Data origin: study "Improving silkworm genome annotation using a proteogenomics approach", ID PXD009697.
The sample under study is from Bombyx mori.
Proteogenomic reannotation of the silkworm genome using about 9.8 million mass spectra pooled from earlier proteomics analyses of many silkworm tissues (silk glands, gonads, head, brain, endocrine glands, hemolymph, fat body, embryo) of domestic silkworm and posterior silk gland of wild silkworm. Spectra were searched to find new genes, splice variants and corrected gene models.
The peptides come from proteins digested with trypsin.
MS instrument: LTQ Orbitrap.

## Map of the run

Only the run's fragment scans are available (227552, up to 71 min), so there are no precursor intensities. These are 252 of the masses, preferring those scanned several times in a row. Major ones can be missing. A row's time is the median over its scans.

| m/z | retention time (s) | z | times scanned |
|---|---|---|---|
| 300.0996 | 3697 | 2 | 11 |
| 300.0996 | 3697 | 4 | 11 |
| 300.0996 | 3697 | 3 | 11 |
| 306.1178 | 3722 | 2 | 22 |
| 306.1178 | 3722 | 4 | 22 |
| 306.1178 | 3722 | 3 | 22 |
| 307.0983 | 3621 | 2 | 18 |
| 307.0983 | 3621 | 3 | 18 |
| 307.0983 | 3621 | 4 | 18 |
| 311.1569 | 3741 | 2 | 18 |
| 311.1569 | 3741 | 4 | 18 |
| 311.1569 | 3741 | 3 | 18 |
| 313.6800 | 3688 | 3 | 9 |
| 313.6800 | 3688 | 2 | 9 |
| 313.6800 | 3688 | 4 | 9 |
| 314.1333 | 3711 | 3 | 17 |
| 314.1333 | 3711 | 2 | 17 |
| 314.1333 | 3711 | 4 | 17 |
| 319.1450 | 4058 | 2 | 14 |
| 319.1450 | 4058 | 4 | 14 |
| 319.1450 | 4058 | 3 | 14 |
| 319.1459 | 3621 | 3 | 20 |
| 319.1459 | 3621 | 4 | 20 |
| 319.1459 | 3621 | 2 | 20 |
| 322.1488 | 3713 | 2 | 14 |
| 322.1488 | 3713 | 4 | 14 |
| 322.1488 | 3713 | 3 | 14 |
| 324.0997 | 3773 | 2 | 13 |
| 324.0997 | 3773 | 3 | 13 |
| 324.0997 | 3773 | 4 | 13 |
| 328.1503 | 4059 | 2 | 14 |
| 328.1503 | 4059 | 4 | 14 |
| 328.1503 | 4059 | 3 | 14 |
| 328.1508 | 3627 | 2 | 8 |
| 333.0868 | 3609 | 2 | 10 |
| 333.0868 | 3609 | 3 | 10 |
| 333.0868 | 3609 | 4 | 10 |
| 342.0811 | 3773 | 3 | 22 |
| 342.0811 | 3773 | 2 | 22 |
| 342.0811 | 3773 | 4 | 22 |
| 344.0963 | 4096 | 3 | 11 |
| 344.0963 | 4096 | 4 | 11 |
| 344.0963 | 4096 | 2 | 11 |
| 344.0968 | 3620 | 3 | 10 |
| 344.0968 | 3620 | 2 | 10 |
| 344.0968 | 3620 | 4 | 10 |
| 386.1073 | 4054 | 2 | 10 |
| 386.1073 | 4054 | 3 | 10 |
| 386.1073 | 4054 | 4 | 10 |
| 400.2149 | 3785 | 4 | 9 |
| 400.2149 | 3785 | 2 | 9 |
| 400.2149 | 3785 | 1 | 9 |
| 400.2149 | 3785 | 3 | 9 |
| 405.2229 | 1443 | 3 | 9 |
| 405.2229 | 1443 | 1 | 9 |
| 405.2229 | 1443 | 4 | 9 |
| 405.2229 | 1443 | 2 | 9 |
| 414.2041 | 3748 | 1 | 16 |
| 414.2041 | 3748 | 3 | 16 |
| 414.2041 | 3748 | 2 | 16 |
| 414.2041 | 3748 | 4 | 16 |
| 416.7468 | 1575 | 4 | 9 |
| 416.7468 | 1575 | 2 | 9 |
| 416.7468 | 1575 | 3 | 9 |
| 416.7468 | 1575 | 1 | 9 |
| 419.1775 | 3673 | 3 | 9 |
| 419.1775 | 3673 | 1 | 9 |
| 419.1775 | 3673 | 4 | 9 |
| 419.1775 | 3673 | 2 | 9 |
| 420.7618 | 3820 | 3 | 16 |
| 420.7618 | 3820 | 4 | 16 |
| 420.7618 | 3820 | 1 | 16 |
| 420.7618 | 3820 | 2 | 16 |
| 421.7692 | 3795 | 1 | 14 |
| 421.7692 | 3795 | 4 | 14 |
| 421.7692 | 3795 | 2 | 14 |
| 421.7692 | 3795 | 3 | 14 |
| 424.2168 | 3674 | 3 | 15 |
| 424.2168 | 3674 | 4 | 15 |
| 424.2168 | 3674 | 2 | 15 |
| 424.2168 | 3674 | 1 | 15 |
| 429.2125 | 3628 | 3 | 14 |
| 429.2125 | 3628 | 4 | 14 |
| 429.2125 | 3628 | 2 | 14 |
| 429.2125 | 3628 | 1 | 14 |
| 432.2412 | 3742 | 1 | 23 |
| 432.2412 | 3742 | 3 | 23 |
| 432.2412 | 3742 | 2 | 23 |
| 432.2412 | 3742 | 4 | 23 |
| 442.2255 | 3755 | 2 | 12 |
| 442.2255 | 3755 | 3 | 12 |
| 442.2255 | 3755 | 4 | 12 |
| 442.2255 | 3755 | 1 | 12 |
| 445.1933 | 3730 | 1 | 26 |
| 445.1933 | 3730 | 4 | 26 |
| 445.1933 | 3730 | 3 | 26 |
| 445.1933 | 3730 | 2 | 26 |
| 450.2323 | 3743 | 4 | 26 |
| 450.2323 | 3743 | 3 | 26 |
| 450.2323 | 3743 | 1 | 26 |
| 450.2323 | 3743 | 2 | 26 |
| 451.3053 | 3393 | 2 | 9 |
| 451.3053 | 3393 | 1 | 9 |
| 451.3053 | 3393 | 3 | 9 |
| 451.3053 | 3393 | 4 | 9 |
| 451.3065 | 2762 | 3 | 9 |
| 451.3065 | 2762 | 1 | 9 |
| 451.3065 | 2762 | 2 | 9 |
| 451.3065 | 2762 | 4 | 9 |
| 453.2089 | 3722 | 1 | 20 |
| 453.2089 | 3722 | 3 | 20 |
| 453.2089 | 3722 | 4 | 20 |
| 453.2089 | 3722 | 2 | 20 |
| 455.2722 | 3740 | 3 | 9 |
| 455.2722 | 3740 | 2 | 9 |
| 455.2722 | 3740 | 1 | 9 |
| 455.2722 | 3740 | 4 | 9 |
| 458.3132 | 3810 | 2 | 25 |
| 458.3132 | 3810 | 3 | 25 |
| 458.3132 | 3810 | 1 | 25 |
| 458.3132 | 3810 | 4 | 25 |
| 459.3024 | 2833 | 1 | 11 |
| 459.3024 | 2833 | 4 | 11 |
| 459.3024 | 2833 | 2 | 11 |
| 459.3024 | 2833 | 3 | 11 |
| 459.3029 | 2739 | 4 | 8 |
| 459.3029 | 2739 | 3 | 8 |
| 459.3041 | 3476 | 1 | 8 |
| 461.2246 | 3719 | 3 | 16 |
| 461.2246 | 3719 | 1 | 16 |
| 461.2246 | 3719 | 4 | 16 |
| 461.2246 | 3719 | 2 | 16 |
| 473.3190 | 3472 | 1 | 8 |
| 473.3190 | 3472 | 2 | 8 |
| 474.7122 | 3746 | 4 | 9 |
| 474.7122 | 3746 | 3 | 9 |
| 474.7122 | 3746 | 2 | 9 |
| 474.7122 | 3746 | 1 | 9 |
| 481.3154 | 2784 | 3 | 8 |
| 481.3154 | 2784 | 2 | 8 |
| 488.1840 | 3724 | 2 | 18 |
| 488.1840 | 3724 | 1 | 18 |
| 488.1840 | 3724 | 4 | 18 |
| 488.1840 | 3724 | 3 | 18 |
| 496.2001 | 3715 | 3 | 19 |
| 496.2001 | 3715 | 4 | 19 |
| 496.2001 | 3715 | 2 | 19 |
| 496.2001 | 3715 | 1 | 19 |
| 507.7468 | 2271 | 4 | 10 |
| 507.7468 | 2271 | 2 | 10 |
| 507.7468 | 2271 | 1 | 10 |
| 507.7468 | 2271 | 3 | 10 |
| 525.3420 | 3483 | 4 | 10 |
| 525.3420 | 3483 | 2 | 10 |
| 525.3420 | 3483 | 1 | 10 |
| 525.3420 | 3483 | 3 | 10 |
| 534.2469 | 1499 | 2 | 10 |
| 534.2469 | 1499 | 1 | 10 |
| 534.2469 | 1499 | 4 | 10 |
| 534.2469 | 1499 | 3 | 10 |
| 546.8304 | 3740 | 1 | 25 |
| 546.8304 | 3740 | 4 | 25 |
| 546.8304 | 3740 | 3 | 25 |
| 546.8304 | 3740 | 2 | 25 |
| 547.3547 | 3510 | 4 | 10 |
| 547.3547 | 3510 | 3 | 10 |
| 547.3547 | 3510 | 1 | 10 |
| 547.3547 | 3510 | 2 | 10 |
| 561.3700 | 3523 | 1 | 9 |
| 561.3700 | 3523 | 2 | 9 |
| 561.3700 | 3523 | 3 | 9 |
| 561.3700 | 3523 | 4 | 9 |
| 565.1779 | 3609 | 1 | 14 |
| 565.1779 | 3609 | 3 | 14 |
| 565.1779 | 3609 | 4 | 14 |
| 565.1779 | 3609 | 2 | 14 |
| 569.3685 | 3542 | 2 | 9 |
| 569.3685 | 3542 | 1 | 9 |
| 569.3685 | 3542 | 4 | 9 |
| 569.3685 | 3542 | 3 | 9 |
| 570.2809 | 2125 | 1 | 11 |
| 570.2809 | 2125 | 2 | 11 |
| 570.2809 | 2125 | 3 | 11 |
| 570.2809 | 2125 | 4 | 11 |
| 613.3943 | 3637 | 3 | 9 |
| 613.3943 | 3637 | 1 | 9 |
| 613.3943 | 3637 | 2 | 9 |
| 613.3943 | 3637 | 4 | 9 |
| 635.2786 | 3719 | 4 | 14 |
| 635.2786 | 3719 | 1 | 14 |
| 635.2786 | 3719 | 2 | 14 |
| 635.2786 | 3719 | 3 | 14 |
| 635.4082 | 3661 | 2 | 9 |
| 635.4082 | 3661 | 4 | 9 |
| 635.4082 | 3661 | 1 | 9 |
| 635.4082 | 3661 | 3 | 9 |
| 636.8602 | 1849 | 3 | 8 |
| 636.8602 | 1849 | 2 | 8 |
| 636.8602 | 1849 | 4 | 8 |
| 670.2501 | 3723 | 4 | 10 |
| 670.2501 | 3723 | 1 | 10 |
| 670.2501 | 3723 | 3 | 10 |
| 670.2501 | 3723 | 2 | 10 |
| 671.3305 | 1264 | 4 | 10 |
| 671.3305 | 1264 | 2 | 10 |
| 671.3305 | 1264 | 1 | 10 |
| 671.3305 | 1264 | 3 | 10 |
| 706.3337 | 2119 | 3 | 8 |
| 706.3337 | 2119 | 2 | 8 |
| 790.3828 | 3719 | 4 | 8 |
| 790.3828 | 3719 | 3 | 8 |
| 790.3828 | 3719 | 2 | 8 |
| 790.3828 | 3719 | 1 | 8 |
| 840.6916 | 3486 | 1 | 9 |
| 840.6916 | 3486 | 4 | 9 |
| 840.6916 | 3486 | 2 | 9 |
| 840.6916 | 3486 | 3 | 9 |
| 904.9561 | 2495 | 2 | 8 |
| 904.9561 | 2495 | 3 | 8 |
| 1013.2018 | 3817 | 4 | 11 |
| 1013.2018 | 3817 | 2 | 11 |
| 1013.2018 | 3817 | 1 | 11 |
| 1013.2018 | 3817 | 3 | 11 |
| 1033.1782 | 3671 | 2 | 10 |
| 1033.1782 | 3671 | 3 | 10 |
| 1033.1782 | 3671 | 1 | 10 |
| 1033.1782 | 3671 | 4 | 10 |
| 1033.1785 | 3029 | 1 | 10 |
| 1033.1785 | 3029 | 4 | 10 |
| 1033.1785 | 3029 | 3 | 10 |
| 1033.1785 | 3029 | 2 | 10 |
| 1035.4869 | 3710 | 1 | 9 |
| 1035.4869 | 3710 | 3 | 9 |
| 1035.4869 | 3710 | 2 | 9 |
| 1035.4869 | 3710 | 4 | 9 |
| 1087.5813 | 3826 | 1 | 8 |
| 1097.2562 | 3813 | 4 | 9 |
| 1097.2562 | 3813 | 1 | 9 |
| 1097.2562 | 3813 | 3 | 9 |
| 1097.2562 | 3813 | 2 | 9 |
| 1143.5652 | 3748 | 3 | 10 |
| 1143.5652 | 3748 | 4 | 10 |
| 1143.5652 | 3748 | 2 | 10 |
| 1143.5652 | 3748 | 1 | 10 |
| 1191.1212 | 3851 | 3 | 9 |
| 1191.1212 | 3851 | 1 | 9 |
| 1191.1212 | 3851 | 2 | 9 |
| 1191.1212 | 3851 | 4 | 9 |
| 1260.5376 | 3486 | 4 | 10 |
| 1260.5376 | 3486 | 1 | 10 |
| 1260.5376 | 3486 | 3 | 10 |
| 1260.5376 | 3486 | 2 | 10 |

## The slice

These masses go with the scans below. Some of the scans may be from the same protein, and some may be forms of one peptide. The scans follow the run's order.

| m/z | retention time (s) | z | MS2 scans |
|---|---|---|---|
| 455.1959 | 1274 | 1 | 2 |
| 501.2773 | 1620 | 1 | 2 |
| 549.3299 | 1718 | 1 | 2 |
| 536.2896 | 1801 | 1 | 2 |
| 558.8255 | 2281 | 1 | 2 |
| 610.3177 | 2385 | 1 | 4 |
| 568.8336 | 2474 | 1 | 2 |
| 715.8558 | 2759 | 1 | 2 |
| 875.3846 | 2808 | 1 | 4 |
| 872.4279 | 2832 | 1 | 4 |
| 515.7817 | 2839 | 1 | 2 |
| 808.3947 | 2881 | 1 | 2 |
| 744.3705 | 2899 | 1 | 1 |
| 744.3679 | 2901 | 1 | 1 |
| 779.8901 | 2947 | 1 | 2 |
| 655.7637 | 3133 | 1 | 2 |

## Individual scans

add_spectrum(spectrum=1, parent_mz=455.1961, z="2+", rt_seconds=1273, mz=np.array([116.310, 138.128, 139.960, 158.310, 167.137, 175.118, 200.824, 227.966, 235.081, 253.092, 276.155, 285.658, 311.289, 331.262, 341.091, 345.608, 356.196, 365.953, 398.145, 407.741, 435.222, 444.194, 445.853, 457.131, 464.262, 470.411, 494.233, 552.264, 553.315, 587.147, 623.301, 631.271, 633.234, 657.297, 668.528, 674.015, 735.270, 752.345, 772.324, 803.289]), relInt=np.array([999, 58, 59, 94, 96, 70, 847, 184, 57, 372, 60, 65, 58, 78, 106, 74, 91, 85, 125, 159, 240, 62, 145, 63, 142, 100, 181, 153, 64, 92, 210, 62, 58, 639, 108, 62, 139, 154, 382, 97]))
Possible sequences:
* HDYGFDR, probability 80%
Peak labels: y1 = 175.118, y4 = 494.233, y5 = 657.297, y6 = 772.324, b2 = 253.092, b6 = 735.270, b2-18 = 235.081, b3-18 = 398.145

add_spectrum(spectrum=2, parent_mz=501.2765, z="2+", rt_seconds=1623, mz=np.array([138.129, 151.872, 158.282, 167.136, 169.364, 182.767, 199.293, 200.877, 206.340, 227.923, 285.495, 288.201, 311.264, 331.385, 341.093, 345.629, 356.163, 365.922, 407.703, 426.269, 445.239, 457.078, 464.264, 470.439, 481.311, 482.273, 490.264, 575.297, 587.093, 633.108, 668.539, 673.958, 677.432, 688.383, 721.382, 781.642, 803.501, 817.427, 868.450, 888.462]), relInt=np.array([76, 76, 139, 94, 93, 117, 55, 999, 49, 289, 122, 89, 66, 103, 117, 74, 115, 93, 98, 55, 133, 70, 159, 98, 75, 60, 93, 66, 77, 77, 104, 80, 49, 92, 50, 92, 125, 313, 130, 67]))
Possible sequences:
* IAELEVAEK, probability 85%
Peak labels: y5 = 575.297, y6 = 688.383, y7 = 817.427, y8 = 888.462

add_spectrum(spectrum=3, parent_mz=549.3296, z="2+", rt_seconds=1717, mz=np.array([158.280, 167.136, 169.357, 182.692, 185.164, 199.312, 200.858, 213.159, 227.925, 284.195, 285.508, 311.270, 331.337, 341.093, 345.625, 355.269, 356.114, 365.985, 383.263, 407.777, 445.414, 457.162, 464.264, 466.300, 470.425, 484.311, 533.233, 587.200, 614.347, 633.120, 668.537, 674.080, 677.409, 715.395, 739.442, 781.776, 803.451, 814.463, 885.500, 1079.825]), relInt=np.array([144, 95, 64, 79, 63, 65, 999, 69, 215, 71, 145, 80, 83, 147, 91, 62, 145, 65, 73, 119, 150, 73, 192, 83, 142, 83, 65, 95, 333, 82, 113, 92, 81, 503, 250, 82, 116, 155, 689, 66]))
Possible sequences:
* IVAVTGPEAIK, probability 90%
Peak labels: y6 = 614.347, y7 = 715.395, y8 = 814.463, y9 = 885.500, b2 = 213.159, b3 = 284.195, b4 = 383.263, b5 = 484.311, b5-18 = 466.300, a2 = 185.164, a4 = 355.269

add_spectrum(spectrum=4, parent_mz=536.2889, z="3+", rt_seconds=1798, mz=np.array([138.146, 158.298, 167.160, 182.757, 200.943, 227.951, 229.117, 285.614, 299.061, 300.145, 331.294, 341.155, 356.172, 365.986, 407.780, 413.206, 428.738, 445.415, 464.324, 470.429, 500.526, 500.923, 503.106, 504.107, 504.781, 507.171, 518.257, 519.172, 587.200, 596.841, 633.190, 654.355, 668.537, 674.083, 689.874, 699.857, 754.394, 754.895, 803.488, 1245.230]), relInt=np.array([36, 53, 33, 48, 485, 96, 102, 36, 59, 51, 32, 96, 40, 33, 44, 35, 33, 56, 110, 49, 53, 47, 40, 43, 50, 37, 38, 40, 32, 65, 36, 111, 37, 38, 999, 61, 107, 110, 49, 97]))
Possible sequences:
* VEADIAGHGQEVLIR, probability 90%
Peak labels: y9^2+ = 504.781, y11^2+ = 596.841, y12^2+ = 654.355, y13^2+ = 689.874, y14^2+ = 754.394, b2 = 229.117, y14^2+ isotope = 754.895

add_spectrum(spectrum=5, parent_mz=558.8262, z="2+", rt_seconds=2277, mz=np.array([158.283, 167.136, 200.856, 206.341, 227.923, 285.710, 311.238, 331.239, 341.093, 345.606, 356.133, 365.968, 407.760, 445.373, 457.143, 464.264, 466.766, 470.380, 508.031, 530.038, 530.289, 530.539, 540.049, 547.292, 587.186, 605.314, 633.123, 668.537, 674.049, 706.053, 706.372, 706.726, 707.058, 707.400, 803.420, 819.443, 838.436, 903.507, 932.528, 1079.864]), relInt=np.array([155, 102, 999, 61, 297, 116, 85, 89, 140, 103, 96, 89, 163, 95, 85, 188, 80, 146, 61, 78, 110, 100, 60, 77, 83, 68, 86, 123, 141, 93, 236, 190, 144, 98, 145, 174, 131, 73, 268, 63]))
Possible sequences:
* AIIITQ(+0.98)VTEK, probability 80%
Peak labels: y5 = 605.314, y7 = 819.443, y8 = 932.528, y8^2+ = 466.766

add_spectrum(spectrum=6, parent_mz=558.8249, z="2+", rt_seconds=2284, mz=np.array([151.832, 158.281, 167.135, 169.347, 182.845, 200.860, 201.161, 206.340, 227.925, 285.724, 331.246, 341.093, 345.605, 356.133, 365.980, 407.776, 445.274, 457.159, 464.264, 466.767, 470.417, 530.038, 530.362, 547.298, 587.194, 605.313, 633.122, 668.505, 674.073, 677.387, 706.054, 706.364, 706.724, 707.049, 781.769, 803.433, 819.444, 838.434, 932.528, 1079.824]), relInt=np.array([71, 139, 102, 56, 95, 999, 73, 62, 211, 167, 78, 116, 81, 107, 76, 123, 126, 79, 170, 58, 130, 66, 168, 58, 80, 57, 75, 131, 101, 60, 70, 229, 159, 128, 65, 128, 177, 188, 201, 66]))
Possible sequences:
* AIIITQ(+0.98)VTEK, probability 75%
Peak labels: y5 = 605.313, y6 = 706.364, y7 = 819.444, y8 = 932.528, y8^2+ = 466.767

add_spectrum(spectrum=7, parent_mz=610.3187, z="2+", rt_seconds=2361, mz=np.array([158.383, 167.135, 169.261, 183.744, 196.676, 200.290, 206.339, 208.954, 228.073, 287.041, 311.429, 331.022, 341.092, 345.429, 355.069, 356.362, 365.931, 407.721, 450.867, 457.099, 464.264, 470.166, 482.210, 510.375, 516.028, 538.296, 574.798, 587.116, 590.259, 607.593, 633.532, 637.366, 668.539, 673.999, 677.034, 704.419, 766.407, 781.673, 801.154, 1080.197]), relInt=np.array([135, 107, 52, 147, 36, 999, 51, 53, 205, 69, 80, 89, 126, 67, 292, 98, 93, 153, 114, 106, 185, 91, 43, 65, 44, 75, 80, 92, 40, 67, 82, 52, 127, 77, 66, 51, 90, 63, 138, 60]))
Possible sequences:
* APDGLEVTYVR, probability 90%
Peak labels: y4 = 538.296, y5 = 637.366, y6 = 766.407, y10^2+ = 574.798

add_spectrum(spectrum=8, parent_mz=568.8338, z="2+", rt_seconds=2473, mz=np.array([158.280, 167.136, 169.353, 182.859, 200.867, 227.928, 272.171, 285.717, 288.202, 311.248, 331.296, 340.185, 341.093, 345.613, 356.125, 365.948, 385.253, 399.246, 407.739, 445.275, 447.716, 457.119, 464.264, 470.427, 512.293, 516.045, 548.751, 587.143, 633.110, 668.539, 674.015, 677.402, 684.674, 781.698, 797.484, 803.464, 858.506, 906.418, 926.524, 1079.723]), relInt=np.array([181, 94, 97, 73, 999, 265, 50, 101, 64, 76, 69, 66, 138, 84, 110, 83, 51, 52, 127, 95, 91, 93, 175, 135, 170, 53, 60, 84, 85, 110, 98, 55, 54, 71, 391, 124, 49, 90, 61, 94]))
Possible sequences:
* LPQ(+0.98)PTTILPR, probability 99%
Peak labels: y2 = 272.171, y3 = 385.253, y7 = 797.484, y7^2+ = 399.246, y8 = 926.524, y9^2+ = 512.293, b3 = 340.185

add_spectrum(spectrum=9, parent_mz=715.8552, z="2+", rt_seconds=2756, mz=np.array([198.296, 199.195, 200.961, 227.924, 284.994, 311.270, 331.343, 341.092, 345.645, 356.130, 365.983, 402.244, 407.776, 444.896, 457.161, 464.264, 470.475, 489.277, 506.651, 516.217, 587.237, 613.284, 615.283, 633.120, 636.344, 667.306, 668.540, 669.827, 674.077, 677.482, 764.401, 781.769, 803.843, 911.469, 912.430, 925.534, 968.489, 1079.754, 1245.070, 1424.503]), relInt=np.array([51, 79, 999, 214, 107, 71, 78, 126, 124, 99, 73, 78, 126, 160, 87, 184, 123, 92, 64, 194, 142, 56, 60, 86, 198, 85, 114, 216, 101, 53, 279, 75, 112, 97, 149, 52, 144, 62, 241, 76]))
Possible sequences:
* LSDFGFGAFSGLGR, probability 90%
Peak labels: y4 = 402.244, y5 = 489.277, y6 = 636.344, y8 = 764.401, y9 = 911.469, y10 = 968.489, b6 = 667.306

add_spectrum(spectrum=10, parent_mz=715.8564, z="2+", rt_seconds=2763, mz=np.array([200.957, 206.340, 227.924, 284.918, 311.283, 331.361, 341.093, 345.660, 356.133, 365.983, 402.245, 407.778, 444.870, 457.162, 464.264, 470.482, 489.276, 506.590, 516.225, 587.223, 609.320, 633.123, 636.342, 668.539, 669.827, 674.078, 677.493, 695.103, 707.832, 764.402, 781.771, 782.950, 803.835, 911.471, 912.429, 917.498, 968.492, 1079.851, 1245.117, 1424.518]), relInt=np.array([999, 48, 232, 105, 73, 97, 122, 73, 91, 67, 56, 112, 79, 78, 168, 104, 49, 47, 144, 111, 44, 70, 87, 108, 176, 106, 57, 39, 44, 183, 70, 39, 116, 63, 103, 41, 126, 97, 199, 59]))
Same precursor as scan 9 and at about the same time. The peaks in common include scan 9's y4, y5, y6, y8, y9 and y10.
Possible sequences:
* LSDFGFGAFSGLGR, probability 90%
Peak labels: y4 = 402.245, y5 = 489.276, y6 = 636.342, y8 = 764.402, y9 = 911.471, y10 = 968.492

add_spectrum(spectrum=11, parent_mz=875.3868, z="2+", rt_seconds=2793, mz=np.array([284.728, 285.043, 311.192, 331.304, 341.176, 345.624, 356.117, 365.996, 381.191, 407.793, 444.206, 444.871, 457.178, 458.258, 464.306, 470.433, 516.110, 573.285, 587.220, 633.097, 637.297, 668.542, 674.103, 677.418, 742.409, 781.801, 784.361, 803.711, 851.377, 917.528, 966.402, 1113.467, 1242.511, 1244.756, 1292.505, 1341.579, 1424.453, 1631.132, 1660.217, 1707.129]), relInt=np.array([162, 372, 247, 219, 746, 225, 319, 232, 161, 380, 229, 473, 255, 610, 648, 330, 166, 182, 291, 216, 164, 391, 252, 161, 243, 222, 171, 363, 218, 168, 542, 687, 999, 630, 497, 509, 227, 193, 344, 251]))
Possible sequences:
* GFGFVEFDDYDPVDK, probability 99%
Peak labels: y4 = 458.258, y5 = 573.285, y7 = 851.377, y8 = 966.402, y9 = 1113.467, y10 = 1242.511, y11 = 1341.579, b6 = 637.297, b7 = 784.361, b11 = 1292.505

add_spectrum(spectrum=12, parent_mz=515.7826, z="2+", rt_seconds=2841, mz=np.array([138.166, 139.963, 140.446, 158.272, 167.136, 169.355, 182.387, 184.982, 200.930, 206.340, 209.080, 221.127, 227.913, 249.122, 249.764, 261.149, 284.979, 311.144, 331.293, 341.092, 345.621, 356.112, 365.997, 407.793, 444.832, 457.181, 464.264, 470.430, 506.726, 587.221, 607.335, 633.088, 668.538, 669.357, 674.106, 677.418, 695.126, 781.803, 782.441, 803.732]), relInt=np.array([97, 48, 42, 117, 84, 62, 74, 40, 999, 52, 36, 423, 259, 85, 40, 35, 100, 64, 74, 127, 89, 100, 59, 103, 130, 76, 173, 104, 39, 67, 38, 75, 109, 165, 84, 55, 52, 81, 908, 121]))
Possible sequences: not identified

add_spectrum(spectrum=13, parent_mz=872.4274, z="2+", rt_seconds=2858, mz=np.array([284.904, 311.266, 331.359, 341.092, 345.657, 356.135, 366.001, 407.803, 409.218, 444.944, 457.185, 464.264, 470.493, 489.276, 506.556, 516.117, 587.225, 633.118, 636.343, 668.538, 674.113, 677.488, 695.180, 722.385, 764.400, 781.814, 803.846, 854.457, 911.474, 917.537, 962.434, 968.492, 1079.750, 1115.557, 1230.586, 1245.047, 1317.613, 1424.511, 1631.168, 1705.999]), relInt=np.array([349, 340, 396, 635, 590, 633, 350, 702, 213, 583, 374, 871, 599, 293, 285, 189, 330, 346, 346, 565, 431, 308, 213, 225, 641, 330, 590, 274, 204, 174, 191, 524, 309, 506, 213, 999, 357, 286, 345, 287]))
Against scan 10, this peptide measures about 313.14 Da heavier. Recurring here: scan 10's y5, y6, y8, y9 and y10.
Possible sequences:
* GAGAGLSDFGFGAFSGLGR, probability 90%
Peak labels: y5 = 489.276, y6 = 636.343, y8 = 764.400, y9 = 911.474, y10 = 968.492, y11 = 1115.557, y12 = 1230.586, y13 = 1317.613, b6-18 = 409.218, b11-18 = 962.434

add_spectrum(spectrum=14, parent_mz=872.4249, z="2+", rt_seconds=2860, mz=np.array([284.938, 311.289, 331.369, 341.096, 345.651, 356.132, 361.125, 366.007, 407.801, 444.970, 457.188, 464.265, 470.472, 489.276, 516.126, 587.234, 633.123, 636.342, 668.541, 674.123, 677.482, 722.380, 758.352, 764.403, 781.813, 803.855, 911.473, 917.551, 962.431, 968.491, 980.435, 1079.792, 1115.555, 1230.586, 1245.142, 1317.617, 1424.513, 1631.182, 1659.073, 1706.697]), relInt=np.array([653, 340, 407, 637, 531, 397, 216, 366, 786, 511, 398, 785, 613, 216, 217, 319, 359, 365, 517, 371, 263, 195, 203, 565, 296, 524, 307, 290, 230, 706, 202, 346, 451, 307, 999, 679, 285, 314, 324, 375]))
The same precursor as scan 13 and at about the same time. Recurring here: scan 13's y5, y6, y8, y9, y10, y11, y12 and y13.
Possible sequences:
* GAGAGLSDFGFGAFSGLGR, probability 90%
Peak labels: y5 = 489.276, y6 = 636.342, y8 = 764.403, y9 = 911.473, y10 = 968.491, y11 = 1115.555, y12 = 1230.586, y13 = 1317.617, b11 = 980.435, b11-18 = 962.431

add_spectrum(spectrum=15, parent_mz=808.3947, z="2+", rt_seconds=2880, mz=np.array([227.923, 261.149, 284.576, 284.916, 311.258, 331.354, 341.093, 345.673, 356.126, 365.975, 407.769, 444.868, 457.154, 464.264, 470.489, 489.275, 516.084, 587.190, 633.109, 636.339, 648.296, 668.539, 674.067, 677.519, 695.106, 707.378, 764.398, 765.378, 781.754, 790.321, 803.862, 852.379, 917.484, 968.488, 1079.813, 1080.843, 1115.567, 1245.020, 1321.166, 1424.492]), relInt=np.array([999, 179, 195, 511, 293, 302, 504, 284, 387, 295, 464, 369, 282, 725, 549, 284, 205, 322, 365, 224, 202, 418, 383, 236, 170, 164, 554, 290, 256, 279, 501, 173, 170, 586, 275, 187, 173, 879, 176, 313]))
Against scan 14, this peptide measures about 128.06 Da lighter. The peaks in common include that scan's y5, y6, y8, y10 and y11. Moved by the same mass: that scan's b11 to 852.379 (b9 here).
Possible sequences:
* GAGLSDFGFGAFSGLGR, probability 90%
Peak labels: y5 = 489.275, y6 = 636.339, y7 = 707.378, y8 = 764.398, y10 = 968.488, y11 = 1115.567, b7 = 648.296, b9 = 852.379

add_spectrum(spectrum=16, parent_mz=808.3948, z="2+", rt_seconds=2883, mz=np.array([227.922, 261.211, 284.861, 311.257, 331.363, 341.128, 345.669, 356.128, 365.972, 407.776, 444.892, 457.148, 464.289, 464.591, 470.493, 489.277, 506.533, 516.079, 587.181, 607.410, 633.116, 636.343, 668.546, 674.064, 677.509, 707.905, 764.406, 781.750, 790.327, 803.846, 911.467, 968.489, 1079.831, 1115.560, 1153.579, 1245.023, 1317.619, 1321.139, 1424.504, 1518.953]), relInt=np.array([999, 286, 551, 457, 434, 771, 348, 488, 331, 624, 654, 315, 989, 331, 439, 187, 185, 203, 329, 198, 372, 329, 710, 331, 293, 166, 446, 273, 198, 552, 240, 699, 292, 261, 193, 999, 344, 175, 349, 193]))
The same precursor as scan 15 and at about the same time. Shared peaks include scan 15's y5, y6, y8, y10 and y11.
Possible sequences:
* GAGLSDFGFGAFSGLGR, probability 90%
Peak labels: y5 = 489.277, y6 = 636.343, y8 = 764.406, y9 = 911.467, y10 = 968.489, y11 = 1115.560, y13 = 1317.619

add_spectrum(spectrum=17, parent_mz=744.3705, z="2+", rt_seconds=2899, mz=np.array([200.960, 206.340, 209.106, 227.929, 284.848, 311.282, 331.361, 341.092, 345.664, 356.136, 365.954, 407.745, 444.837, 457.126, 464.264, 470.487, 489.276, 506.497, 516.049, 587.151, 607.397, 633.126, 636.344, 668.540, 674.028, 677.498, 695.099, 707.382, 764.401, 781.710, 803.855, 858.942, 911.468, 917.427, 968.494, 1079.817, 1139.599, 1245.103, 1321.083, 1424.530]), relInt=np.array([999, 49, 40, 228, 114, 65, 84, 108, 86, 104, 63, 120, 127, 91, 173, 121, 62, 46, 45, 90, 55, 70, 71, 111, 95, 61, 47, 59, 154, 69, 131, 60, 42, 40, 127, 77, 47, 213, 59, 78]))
Relative to scan 10, the neutral mass is about 57.03 Da heavier. Recurring here: scan 10's y5, y6, y8, y9 and y10.
Possible sequences:
* GLSDFGFGAFSGLGR, probability 90%
Peak labels: y5 = 489.276, y6 = 636.344, y7 = 707.382, y8 = 764.401, y9 = 911.468, y10 = 968.494

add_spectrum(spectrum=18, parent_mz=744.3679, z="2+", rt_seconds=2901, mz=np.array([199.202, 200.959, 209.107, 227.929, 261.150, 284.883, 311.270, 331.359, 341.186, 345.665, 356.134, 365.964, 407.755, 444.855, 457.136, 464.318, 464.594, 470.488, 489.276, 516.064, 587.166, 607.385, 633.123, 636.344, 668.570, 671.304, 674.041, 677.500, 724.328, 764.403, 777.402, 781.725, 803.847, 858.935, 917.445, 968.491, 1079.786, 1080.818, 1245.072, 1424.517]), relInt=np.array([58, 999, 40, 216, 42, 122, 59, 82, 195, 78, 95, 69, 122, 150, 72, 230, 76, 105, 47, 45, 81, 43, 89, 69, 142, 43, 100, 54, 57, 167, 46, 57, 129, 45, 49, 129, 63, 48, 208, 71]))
The same precursor as scan 17 and at about the same time. Recurring here: scan 17's y5, y6, y8 and y10.
Possible sequences:
* GLSDFGFGAFSGLGR, probability 90%
Peak labels: y5 = 489.276, y6 = 636.344, y8 = 764.403, y10 = 968.491, b7 = 724.328

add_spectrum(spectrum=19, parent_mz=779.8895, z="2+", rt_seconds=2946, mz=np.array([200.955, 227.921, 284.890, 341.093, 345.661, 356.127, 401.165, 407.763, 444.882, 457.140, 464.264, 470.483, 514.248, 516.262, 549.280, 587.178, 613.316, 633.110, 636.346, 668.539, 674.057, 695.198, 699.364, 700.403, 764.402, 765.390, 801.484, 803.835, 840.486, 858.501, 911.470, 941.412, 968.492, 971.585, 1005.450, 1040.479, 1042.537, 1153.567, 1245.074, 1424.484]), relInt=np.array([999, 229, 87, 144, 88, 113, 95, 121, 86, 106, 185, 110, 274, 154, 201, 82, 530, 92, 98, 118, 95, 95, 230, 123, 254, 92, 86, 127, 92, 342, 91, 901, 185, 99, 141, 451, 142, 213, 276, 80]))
Compared with scan 15, this peptide measures about 57.01 Da lighter. The peaks in common include scan 15's y6, y8 and y10.
Possible sequences:
* AGLSDFGFGAFSGLGR, probability 85%
Peak labels: y6 = 636.346, y8 = 764.402, y9 = 911.470, y10 = 968.492, y11-18^2+ = 549.280

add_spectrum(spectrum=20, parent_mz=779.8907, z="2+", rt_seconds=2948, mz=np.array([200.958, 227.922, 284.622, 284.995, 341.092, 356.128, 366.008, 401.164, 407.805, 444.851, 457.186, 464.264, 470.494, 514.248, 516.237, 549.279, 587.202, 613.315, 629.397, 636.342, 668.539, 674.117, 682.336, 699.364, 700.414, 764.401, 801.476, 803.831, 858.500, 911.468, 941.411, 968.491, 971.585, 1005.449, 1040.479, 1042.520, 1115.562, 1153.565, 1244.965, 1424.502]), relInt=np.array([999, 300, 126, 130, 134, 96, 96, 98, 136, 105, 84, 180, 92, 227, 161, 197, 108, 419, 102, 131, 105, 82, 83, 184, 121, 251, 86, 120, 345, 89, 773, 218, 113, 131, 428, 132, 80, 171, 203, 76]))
Same precursor as scan 19 and at about the same time. The peaks in common include scan 19's y6, y8, y9 and y10.
Possible sequences:
* AGLSDFGFGAFSGLGR, probability 90%
Peak labels: y6 = 636.342, y8 = 764.401, y9 = 911.468, y10 = 968.491, y11 = 1115.562, y11-18^2+ = 549.279

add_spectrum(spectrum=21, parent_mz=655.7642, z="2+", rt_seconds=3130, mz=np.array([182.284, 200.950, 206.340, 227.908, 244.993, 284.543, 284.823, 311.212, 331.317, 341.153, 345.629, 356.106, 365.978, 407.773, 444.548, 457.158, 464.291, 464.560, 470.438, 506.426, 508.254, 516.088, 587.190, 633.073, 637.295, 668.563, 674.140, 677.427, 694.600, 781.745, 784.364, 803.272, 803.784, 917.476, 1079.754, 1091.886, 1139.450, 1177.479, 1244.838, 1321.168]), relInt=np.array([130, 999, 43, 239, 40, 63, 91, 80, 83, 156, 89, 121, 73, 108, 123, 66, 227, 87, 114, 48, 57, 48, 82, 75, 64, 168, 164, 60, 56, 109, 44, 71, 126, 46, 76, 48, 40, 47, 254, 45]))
Compared with scan 11, the neutral mass is about 439.25 Da lighter. The peaks in common include that scan's b6 and b7. Moved by the same mass: that scan's y10 to 803.272 (y6 here).
Possible sequences:
* GFGFVEFDDYD, probability 85%
Peak labels: y6 = 803.272, b5 = 508.254, b6 = 637.295, b7 = 784.364, b10 = 1177.479

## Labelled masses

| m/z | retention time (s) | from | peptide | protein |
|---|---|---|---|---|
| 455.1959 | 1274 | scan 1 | HDYGFDR (uncertain) | Cuticle protein (A0A8R2G7A3), if the peptide is right |
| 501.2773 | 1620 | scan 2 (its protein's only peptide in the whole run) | IAELEVAEK | T-complex protein 1 subunit beta (Q2F6C2) (rests on one peptide) |
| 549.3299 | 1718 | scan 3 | IVAVTGPEAIK | Alanine--tRNA ligase, cytoplasmic (P21894) |
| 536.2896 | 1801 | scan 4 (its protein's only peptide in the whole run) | VEADIAGHGQEVLIR | MB of Equus caballus, a contaminant (rests on one peptide) |
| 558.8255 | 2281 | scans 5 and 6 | AIIITQ(+0.98)VTEK (uncertain) | Alanine--tRNA ligase, cytoplasmic (P21894), if the peptide is right |
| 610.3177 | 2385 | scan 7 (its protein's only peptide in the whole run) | APDGLEVTYVR | BmFABP1 (rests on one peptide) |
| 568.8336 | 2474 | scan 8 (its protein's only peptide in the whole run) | LPQ(+0.98)PTTILPR | Ribosome biogenesis regulatory protein (A0A8R2AF85) (rests on one peptide) |
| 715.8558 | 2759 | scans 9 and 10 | LSDFGFGAFSGLGR | Cuticle protein (A0A8R2G7A3) |
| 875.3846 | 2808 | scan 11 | GFGFVEFDDYDPVDK | RRM domain-containing protein (A0A8R2LUT6) |
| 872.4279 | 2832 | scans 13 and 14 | GAGAGLSDFGFGAFSGLGR | Cuticle protein (A0A8R2G7A3) |
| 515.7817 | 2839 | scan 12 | unassigned | - |
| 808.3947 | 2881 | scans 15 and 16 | GAGLSDFGFGAFSGLGR | Cuticle protein (A0A8R2G7A3) |
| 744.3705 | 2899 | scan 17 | GLSDFGFGAFSGLGR | Cuticle protein (A0A8R2G7A3) |
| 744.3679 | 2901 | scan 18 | GLSDFGFGAFSGLGR | Cuticle protein (A0A8R2G7A3) |
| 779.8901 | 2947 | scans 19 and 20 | AGLSDFGFGAFSGLGR | Cuticle protein (A0A8R2G7A3) |
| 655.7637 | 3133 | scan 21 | GFGFVEFDDYD | RRM domain-containing protein (A0A8R2LUT6) |

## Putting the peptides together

- Scans 9, 10, 13, 14, 15, 16, 17, 18, 19 and 20: 5 peptides of Cuticle protein (A0A8R2G7A3). These scans cover residues 1138-1156 of its 1194 residues. Scan 1 may belong here too.
- Scans 11 and 21: 2 peptides of RRM domain-containing protein (A0A8R2LUT6). These scans cover residues 150-164 of its 317 residues.